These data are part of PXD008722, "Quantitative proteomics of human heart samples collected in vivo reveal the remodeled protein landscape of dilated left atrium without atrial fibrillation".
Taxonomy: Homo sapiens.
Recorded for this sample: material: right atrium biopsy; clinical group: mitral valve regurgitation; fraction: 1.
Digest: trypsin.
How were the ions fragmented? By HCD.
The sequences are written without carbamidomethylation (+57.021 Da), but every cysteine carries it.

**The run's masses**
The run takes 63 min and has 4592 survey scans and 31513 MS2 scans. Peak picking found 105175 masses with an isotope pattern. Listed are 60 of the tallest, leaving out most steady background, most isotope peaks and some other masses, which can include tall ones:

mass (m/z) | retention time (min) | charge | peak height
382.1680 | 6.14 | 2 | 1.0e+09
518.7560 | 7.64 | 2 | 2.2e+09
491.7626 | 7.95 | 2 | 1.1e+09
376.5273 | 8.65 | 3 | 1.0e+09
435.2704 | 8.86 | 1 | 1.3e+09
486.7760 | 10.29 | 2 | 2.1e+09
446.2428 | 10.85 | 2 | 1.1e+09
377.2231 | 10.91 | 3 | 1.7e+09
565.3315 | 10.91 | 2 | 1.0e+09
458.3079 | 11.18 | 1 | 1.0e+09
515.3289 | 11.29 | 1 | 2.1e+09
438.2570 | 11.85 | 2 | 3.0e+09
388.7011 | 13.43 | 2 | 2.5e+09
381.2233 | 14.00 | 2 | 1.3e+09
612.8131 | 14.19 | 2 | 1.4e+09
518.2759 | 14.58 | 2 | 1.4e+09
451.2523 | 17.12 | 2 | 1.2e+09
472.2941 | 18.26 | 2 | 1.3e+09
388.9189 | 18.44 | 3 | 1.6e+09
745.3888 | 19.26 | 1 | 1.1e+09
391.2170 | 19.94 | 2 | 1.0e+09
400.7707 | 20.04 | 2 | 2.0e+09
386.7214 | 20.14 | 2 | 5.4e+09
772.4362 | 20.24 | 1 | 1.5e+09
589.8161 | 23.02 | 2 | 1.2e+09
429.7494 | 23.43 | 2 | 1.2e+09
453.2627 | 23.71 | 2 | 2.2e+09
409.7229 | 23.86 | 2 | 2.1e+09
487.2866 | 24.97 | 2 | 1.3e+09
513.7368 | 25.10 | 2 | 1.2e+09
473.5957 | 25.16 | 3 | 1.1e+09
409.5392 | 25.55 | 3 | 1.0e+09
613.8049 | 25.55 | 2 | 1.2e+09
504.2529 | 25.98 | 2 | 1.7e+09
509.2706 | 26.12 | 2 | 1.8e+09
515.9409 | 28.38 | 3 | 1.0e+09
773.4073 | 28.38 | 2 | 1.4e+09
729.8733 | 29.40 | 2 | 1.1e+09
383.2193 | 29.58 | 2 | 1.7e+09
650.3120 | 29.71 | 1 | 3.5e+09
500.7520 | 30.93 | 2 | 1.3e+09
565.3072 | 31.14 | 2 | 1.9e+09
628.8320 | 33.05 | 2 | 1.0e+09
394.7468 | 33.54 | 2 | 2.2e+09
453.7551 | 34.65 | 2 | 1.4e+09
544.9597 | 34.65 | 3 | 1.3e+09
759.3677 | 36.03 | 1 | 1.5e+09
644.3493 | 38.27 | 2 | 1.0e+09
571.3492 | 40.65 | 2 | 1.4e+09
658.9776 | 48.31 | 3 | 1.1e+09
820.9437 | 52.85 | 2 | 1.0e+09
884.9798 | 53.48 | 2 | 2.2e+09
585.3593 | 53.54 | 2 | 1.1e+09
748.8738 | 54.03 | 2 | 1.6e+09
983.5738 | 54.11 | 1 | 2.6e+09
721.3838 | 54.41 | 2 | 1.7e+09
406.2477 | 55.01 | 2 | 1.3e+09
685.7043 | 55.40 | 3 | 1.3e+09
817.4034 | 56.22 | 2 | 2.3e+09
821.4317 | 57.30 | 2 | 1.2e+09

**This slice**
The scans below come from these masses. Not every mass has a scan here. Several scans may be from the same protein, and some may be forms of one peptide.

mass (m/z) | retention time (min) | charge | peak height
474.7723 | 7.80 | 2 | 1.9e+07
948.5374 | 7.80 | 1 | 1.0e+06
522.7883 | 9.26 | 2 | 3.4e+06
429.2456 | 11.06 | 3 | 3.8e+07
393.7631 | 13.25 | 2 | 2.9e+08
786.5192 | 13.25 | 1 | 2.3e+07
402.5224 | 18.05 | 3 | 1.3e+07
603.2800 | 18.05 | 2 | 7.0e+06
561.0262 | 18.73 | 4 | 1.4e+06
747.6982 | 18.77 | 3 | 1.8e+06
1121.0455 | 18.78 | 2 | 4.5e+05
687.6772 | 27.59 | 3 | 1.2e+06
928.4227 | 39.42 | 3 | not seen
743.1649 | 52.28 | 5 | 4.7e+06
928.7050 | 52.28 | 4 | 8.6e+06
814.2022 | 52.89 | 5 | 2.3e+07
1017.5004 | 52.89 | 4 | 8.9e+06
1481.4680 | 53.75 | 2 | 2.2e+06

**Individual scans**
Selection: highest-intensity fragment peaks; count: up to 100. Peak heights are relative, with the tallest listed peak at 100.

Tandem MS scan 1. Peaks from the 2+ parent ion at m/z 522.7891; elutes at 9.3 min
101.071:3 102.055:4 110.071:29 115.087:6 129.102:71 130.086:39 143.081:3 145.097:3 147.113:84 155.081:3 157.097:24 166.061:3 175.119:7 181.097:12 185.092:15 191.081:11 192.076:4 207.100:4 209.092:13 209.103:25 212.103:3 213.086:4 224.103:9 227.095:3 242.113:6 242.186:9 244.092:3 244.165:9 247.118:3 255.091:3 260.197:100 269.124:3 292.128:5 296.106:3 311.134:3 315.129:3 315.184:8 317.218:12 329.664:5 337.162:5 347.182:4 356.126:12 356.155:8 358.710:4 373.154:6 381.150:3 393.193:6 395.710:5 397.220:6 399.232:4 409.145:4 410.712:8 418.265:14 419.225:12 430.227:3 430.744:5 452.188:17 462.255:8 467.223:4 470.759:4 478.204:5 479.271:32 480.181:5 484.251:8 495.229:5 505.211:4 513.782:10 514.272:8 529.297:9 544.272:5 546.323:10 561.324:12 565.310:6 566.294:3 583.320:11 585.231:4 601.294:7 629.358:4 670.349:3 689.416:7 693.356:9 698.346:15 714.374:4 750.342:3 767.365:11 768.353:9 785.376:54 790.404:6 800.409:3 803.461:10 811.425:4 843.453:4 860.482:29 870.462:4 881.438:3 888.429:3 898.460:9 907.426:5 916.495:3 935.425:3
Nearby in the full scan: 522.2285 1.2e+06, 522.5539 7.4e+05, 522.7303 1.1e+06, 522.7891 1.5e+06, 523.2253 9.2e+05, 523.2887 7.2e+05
Fragment assignments:
y1-H2O	129.10
y1-NH3	130.09
y1	147.11
PG internal	155.08
a2	157.10
b2	185.09
b3-H2O	224.10
b3	242.11
y2-H2O	242.19
y2	260.20
PGN internal	269.12
b4	356.16
b8^2	393.19
PGNK internal	397.22
GNKV internal	399.23
KVSD internal	430.23
y8^2	430.74
y4	462.26
b5-NH3	467.22
y9-NH3^2	470.76
y9^2	479.27
b5	484.25
precursor-H2O^2	513.78
precursor-NH3^2	514.27
y5	561.32
b6-H2O	565.31
b6-NH3	566.29
b6	583.32
b7	670.35
y6	689.42
b8-H2O	767.37
b8-NH3	768.35
b8	785.38
y7	803.46
y8-NH3	843.45
y8	860.48
a9	870.46
b9-NH3	881.44
b9	898.46
ID: SPGNKVSDIK (99%)

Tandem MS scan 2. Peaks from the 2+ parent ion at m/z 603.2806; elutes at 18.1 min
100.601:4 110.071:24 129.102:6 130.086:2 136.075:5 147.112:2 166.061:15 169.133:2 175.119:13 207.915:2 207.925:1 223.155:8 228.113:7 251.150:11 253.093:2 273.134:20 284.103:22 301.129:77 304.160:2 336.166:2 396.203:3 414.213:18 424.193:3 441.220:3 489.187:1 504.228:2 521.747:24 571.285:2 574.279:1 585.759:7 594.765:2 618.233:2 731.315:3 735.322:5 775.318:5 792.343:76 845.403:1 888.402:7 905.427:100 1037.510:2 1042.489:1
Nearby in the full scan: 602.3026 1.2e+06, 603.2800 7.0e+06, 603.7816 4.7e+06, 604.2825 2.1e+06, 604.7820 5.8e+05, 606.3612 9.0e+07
Fragment assignments:
H immonium	110.07
Y immonium	136.08
y1	175.12
HL-CO internal	223.16
HL internal	251.15
a2	273.13
b2	301.13
y2	304.16
b3-H2O	396.20
b3	414.21
y3-NH3	424.19
y3	441.22
GMYH internal	489.19
y8^2	521.75
precursor-NH3^2	594.77
y5	735.32
y6-NH3	775.32
y6	792.34
y7-NH3	888.40
y7	905.43
y8	1042.49
ID: YHLGMYHER (99%)

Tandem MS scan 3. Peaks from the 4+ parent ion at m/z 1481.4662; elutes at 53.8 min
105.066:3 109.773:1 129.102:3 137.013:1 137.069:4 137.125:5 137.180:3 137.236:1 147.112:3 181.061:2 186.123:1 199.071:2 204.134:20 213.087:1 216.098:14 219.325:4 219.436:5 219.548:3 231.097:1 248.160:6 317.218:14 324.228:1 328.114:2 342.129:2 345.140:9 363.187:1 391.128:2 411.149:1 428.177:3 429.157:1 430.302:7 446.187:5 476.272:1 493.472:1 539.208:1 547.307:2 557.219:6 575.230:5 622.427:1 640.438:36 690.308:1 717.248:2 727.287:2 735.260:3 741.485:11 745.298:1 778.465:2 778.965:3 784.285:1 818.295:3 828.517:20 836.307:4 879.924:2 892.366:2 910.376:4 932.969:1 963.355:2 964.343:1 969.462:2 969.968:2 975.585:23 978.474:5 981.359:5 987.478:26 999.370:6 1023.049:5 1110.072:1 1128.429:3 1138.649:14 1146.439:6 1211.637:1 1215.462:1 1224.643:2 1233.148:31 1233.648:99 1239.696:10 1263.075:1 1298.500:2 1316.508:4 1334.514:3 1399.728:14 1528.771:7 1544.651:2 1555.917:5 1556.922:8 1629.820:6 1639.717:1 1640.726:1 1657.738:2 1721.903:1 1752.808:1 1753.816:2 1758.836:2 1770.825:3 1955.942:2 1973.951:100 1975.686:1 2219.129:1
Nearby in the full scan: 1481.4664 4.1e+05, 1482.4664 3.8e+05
Fragment assignments: no assignments
ID: none found

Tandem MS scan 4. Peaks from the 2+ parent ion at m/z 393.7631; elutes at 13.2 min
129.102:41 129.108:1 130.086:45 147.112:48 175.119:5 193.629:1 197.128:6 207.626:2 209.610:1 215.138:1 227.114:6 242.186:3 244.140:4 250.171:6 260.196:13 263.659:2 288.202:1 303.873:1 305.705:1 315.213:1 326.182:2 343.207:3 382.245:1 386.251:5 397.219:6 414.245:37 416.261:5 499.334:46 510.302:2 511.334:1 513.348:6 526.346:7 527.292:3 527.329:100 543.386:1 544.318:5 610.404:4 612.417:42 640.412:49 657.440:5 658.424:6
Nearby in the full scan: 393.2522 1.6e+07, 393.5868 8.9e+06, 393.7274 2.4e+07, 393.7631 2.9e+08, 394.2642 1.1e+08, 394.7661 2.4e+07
Fragment assignments:
y1-H2O	129.10
y1-NH3	130.09
y1	147.11
b4^2	207.63
b2-NH3	227.11
y2-H2O	242.19
b2	244.14
y2	260.20
a3	315.21
b3-NH3	326.18
b3	343.21
a4	386.25
b4-NH3	397.22
b4	414.25
a5	499.33
b5-NH3	510.30
b5	527.33
y5	543.39
a6	612.42
b6	640.41
ID: SRVAILK (98%)

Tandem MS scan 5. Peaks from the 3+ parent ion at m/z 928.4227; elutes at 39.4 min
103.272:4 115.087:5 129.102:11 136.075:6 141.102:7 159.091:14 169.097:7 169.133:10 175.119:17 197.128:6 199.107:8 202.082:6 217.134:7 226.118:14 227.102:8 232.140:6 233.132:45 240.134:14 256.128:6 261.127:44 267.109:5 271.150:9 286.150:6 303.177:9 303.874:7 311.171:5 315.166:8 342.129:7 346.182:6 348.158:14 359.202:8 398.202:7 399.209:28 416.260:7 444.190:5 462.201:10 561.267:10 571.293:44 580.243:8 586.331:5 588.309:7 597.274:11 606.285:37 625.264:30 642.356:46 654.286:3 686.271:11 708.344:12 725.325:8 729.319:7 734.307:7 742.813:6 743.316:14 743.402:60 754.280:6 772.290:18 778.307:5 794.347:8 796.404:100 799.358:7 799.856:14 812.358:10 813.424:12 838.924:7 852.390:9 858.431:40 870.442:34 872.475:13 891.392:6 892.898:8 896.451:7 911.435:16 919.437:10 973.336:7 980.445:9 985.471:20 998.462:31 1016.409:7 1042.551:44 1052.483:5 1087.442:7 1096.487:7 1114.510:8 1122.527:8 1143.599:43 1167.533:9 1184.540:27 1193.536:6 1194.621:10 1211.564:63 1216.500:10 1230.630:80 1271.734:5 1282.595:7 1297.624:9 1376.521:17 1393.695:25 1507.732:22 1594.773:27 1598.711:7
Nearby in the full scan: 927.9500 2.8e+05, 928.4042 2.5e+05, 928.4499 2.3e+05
Fragment assignments:
W immonium	159.09
y1	175.12
y2	232.14
b2	271.15
y5^2	286.15
y3	346.18
b3	399.21
y5	571.29
b12^2	686.27
b6	708.34
b13-NH3^2	734.31
b13^2	742.81
b13^2 isotope	743.32
y7	796.40
b14^2	799.36
b14^2 isotope	799.86
b8	852.39
y8	911.44
y9-H2O	980.45
y9	998.46
b10	1096.49
y10	1184.54
y11	1297.62
y12-NH3	1393.70
y13-H2O	1507.73
ID: NRQPPDSGPM(ox)CDLLWSDPQPQNGR as its M+2 isotope (95%)

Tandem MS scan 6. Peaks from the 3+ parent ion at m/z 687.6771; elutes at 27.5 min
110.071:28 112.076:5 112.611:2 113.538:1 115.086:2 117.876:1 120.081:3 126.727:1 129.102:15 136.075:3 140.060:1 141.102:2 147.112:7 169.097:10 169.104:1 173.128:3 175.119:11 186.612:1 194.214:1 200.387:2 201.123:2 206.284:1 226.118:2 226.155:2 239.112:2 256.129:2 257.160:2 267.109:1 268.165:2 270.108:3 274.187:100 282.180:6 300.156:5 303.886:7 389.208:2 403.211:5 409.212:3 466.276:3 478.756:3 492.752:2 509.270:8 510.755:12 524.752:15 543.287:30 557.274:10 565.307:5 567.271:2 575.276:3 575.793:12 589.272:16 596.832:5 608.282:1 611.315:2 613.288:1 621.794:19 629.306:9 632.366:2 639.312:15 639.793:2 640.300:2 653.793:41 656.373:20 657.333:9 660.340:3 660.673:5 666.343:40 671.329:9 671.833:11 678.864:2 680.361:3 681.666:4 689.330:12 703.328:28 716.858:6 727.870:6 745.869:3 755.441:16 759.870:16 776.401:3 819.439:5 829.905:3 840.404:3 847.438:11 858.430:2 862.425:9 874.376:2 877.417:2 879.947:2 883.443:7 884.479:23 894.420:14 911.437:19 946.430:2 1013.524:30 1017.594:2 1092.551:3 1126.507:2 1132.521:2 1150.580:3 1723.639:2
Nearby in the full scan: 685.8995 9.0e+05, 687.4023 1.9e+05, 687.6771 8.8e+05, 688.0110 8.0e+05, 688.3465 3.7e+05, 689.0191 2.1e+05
Fragment assignments:
H immonium	110.07
y1	175.12
PGA internal	226.12
HE-CO internal	239.11
y2-NH3	257.16
HE internal	267.11
LPG internal	268.17
PGD internal	270.11
y2	274.19
b3	403.21
b10^2	524.75
y5	543.29
b5-CH4SO	565.31
y10^2	575.79
b11^2	589.27
y11^2	611.32
b5	629.31
b12^2	653.79
y6	656.37
precursor-CH4SO^3	666.34
precursor-H2O^3	681.67
b13^2	703.33
y14^2	716.86
y7	755.44
b14^2	759.87
b8-CH4SO	776.40
y16^2	829.91
b8	840.40
b9-CH4SO	847.44
a9	883.44
y8	884.48
b17^2	894.42
b9	911.44
y9	1013.52
y10	1150.58
ID: M(ox)RVPEGPGAHEEVLPGDVR (99%)

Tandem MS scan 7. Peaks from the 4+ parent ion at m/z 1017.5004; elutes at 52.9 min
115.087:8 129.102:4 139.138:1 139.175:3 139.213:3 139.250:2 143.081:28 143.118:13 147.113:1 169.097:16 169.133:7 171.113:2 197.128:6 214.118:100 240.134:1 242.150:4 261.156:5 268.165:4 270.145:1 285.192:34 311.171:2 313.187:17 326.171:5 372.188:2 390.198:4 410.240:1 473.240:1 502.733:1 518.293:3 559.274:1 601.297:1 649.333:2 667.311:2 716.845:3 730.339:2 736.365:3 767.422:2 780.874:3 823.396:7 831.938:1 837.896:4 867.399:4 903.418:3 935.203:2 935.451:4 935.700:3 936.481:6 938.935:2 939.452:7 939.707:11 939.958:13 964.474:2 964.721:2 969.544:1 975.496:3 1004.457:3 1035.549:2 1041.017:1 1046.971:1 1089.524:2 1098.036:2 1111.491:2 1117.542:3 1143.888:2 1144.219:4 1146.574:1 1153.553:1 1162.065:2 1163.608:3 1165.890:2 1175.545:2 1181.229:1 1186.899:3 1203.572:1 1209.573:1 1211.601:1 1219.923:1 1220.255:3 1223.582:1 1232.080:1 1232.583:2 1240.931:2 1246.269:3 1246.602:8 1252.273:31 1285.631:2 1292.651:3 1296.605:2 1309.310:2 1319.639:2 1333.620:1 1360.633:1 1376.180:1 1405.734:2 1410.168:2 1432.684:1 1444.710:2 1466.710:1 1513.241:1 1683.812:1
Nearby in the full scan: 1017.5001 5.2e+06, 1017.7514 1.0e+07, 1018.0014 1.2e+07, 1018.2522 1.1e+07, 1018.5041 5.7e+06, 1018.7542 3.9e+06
Fragment assignments:
a2	115.09
y1-H2O	129.10
b2	143.08
AV-CO internal	143.12
y1	147.11
VP-CO internal	169.13
AV internal	171.11
VP internal	197.13
b3	214.12
AAV internal	242.15
y2	261.16
AVP internal	268.17
a4	285.19
b4	313.19
PVE internal	326.17
y3-H2O	372.19
y3	390.20
b5	410.24
PVEF internal	473.24
y4	518.29
PVEFQ internal	601.30
y5	649.33
PVEFQE internal	730.34
y6	736.37
y13^2	767.42
y7	823.40
y14^2	831.94
y8	936.48
y17^2	975.50
y9	1035.55
y18^2	1041.02
y19-NH3^2	1089.52
y19^2	1098.04
y29^3	1143.89
y29^3 isotope	1144.22
y10-NH3	1146.57
y20-NH3^2	1153.55
y20^2	1162.07
y10	1163.61
y30^3	1186.90
y21^2	1211.60
y31^3	1219.92
y31^3 isotope	1220.26
y32^3	1252.27
y11	1292.65
y23^2	1319.64
y24^2	1376.18
y12	1405.73
y25^2	1444.71
y26^2	1513.24
ID: AAAVPVEFQEHHLSEVQNMASEEKLEQVLSSMKENK (99%)

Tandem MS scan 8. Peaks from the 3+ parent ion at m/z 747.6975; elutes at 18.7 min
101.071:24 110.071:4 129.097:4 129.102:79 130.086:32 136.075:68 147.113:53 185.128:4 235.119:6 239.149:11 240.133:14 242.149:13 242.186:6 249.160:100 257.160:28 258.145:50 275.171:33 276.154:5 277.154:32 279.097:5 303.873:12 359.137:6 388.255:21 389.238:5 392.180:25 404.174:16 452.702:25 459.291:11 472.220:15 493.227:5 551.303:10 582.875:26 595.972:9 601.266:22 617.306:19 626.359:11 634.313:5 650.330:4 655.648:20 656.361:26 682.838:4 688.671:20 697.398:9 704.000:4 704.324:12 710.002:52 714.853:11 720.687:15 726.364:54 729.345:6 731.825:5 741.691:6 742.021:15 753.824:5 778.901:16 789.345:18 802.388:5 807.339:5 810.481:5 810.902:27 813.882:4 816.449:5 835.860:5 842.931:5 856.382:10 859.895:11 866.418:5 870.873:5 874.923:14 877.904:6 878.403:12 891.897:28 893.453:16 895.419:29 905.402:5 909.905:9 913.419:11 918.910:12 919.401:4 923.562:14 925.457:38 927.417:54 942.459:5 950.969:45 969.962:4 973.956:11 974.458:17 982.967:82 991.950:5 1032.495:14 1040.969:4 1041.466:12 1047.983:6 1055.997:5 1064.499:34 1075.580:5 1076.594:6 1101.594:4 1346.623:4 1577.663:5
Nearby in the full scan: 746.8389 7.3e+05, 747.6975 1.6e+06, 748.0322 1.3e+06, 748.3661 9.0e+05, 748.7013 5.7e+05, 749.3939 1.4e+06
Fragment assignments:
Q immonium	101.07
y1-H2O	129.10
y1-NH3	130.09
Y immonium	136.08
y1	147.11
AL internal	185.13
LQ internal	242.15
a2	249.16
y2-H2O	257.16
y2-NH3	258.15
y2	275.17
b2	277.15
YD internal	279.10
y3	388.26
b3	392.18
y4	459.29
b4	493.23
y10^2	551.30
y16^3	617.31
y17^3	655.65
y18^3	710.00
precursor-CH4SO^3	726.36
precursor-H2O^3	741.69
precursor-NH3^3	742.02
y14-CH4SO^2	778.90
y14-NH3^2	802.39
y14^2	810.90
y8	816.45
y15-CH4SO^2	842.93
b14^2	856.38
y15-NH3^2	866.42
y15^2	874.92
b15^2	891.90
y16-CH4SO^2	893.45
b16-NH3^2	918.91
y16^2	925.46
b16^2	927.42
y17-CH4SO^2	950.97
y17-H2O^2	973.96
y17-NH3^2	974.46
y17^2	982.97
y18-CH4SO^2	1032.50
b18^2	1047.98
y18-NH3^2	1056.00
y18^2	1064.50
y10	1101.59
y12-NH3	1346.62
ID: IYDTQKEM(ox)DREASQAALQK (99%)

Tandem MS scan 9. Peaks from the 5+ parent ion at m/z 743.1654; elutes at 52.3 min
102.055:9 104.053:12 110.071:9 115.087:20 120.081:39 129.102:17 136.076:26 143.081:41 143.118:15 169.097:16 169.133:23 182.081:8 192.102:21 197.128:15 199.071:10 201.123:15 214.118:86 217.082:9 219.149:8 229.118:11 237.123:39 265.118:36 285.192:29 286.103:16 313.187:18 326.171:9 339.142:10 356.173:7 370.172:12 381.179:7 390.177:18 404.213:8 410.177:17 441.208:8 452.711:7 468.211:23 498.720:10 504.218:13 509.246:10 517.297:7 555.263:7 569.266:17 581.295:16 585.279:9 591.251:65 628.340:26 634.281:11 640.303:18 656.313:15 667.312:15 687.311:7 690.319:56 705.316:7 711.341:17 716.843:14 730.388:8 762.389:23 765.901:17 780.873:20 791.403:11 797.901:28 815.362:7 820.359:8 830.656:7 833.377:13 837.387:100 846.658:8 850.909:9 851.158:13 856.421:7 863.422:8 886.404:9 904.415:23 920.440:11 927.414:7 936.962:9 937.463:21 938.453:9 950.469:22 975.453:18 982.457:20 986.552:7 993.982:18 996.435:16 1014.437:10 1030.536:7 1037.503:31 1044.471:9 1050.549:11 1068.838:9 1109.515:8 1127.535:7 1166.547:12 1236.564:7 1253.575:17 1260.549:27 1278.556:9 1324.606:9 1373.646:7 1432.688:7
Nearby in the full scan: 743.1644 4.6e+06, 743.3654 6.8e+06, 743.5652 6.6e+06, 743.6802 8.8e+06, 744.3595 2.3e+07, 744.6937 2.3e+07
Compared with scan 7, this peptide measures about 355.18 Da lighter. The peaks in common include scan 7's b2, b3 and b4. Moved by the same mass: scan 7's y6 to 381.18 (y3 here), y7 to 468.21 (y4 here), y8 to 581.30 (y5 here), y11 to 937.46 (y8 here), y12 to 1050.55 (y9 here).
Fragment assignments:
E immonium	102.06
M immonium	104.05
H immonium	110.07
a2	115.09
F immonium	120.08
y1-H2O	129.10
b2	143.08
b3	214.12
a4	285.19
b4	313.19
PVE internal	326.17
y3	381.18
y4-CH4SO	404.21
y4	468.21
y5-CH4SO	517.30
y5	581.30
y13-CH4SO^2	730.39
y13^2	762.39
y14-CH4SO^2	765.90
y7-NH3	791.40
y14^2	797.90
y15^2	863.42
y16^2	920.44
b17^2	936.96
y8	937.46
y9-CH4SO	986.55
b18^2	993.98
y9	1050.55
ID: AAAVPVEFQEHHLSEVQNMASEEKLEQVLSSM(ox)K (90%)
Probably mixed in: YTPSGQAGAAASESLFVSNHAY, charge 3, m/z 743.35; its peaks: y1 182.08, b2 265.12, y3 390.18, y4 504.22, y5 591.25, b6 634.28, y6 690.32, b7 705.32, b9 833.38, y7 837.39, b10 904.42, y8 950.47, b11 975.45, y9 1037.50, y10 1166.55, y11 1253.58, b14 1278.56, y12 1324.61

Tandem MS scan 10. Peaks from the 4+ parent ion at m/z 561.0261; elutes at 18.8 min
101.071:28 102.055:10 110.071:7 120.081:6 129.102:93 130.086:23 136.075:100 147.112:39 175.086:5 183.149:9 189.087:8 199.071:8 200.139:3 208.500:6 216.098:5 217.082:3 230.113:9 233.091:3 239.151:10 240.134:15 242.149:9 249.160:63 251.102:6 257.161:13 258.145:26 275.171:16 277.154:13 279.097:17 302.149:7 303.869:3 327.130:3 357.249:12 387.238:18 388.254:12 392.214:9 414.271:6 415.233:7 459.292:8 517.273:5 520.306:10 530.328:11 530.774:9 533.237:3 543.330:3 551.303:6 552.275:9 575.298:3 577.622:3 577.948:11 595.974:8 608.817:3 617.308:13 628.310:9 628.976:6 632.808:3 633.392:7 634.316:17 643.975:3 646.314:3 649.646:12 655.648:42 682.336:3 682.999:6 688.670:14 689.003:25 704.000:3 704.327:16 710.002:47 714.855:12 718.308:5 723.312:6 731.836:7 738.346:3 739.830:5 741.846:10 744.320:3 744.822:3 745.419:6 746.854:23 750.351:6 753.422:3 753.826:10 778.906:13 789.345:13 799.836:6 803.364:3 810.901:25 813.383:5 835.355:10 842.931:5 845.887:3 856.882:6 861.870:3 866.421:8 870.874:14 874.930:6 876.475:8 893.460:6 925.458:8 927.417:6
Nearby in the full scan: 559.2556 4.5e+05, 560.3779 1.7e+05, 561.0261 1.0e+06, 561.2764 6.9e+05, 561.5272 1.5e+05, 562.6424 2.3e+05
Same neutral mass as scan 8, at another charge and at about the same time. Shared peaks include that scan's y4, y10^2, y14^2, y15^2, y16^2, y16^3, y17^3 and y18^3.
Fragment assignments:
Q immonium	101.07
E immonium	102.06
y1-H2O	129.10
y1-NH3	130.09
Y immonium	136.08
y1	147.11
DT-CO internal	189.09
DT-H2O internal	199.07
SQ internal	216.10
DT internal	217.08
TQ internal	230.11
LQ internal	242.15
a2	249.16
YD-CO internal	251.10
y2-H2O	257.16
y2-NH3	258.15
y2	275.17
b2	277.15
YD internal	279.10
y3	388.25
y4	459.29
y5	530.33
QKEM(ox) internal	533.24
y10^2	551.30
y11^2	608.82
y16^3	617.31
y17^3	655.65
y12^2	682.34
y18^3	710.00
y13-CH4SO^2	714.86
y13-NH3^2	738.35
b12-H2O^2	739.83
y7	745.42
y13^2	746.85
y14-CH4SO^2	778.91
y14^2	810.90
y15-CH4SO^2	842.93
y15-NH3^2	866.42
y15^2	874.93
y16-CH4SO^2	893.46
y16^2	925.46
b16^2	927.42
ID: IYDTQKEM(ox)DREASQAALQK (99%)

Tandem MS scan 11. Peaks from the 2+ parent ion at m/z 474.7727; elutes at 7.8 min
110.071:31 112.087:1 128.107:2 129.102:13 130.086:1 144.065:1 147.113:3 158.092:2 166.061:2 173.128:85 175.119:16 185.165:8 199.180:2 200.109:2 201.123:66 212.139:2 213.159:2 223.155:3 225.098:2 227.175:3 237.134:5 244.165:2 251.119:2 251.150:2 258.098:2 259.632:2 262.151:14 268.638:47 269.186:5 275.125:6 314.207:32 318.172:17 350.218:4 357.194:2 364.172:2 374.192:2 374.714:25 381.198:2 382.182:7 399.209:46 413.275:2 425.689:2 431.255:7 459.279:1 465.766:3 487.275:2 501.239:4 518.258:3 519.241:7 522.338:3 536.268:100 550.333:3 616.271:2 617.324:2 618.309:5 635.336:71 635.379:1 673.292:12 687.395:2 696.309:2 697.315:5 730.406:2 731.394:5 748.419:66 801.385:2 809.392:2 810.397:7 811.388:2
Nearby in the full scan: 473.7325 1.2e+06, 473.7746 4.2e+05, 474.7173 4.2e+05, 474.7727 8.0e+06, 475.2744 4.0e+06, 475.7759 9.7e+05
Fragment assignments:
H immonium	110.07
R-NH3 immonium	112.09
y1-NH3	158.09
a2	173.13
y1	175.12
LV-CO internal	185.17
LL-CO internal	199.18
b2	201.12
LV internal	213.16
HS internal	225.10
LL internal	227.18
VH internal	237.13
y4-H2O^2	259.63
y2	262.15
y4^2	268.64
HH internal	275.13
b3	314.21
y5^2	318.17
LVH internal	350.22
VHH internal	374.19
y6^2	374.71
y3-H2O	381.20
y3-NH3	382.18
y3	399.21
b4	413.28
y7^2	431.26
precursor-H2O^2	465.77
LVHH internal	487.28
y4-H2O	518.26
y4-NH3	519.24
a5	522.34
y4	536.27
b5	550.33
y5-H2O	617.32
y5-NH3	618.31
y5	635.34
b6	687.40
y6-H2O	730.41
y6-NH3	731.39
y6	748.42
ID: SLLVHHSR (99%)

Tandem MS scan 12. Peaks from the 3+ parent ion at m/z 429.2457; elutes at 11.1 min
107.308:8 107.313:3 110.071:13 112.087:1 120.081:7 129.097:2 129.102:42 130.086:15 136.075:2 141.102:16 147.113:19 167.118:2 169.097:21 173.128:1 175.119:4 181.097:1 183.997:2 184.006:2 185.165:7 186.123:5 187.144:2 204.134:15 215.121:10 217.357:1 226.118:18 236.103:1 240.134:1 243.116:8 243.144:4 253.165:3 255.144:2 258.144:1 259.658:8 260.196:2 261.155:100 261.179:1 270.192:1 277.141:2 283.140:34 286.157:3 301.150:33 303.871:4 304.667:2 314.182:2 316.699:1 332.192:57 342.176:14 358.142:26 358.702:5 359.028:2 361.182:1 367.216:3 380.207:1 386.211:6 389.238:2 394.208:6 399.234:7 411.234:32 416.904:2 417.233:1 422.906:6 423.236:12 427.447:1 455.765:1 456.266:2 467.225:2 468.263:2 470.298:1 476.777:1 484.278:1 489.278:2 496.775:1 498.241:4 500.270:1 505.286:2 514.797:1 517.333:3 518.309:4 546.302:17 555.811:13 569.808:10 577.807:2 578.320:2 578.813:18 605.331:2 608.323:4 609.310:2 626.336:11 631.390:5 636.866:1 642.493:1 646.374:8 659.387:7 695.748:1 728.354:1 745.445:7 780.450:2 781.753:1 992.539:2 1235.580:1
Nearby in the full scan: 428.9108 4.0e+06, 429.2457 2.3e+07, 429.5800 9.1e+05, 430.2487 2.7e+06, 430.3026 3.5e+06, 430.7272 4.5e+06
Fragment assignments:
H immonium	110.07
R-NH3 immonium	112.09
F immonium	120.08
y1-H2O	129.10
y1-NH3	130.09
y1	147.11
b2-NH3	253.17
y2-H2O	258.14
b2	270.19
y5-H2O^2	304.67
b3	399.23
precursor-H2O^3	422.91
precursor-NH3^3	423.24
b7-NH3^2	468.26
b7^2	476.78
y4	489.28
b8-NH3^2	496.78
b8^2	505.29
a4	518.31
b4	546.30
b9^2	569.81
y9-NH3^2	577.81
y5-H2O	608.32
y5-NH3	609.31
y5	626.34
a5	631.39
b5	659.39
b8-NH3	992.54
ID: LREFLHRGEK as its M+1 isotope (99%)

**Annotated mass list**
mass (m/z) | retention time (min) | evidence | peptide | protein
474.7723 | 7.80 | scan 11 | SLLVHHSR | RPL3L
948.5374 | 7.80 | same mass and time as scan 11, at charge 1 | SLLVHHSR | RPL3L
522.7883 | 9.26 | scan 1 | SPGNKVSDIK | PLEKHO2
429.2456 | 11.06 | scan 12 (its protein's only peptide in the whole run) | LREFLHRGEK as its M+1 isotope | HTRA2 (rests on one peptide)
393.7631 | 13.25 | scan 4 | SRVAILK | VCP
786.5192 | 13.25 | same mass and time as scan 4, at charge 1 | SRVAILK | VCP
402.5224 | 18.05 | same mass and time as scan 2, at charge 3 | YHLGMYHER | OGDHL
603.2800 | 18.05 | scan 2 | YHLGMYHER | OGDHL
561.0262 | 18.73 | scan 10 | IYDTQKEM(ox)DREASQAALQK | CES2
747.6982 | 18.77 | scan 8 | IYDTQKEM(ox)DREASQAALQK | CES2
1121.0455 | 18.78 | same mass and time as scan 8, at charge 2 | IYDTQKEM(ox)DREASQAALQK | CES2
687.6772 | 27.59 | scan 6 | M(ox)RVPEGPGAHEEVLPGDVR | TNXB
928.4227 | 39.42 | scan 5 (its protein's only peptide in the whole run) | NRQPPDSGPM(ox)CDLLWSDPQPQNGR as its M+2 isotope | PPP5C (rests on one peptide)
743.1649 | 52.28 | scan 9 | AAAVPVEFQEHHLSEVQNMASEEKLEQVLSSM(ox)K | IDH3B
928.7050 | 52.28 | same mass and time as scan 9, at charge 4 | AAAVPVEFQEHHLSEVQNMASEEKLEQVLSSM(ox)K | IDH3B
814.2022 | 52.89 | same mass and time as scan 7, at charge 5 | AAAVPVEFQEHHLSEVQNMASEEKLEQVLSSMKENK | IDH3B
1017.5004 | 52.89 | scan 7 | AAAVPVEFQEHHLSEVQNMASEEKLEQVLSSMKENK | IDH3B
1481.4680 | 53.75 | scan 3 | unassigned | -

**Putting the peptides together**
- Scans 7 and 9: 2 peptides of Isocitrate dehydrogenase [NAD] subunit beta, mitochondrial (IDH3B, O43837). These scans cover residues 73-108 of its 385 residues.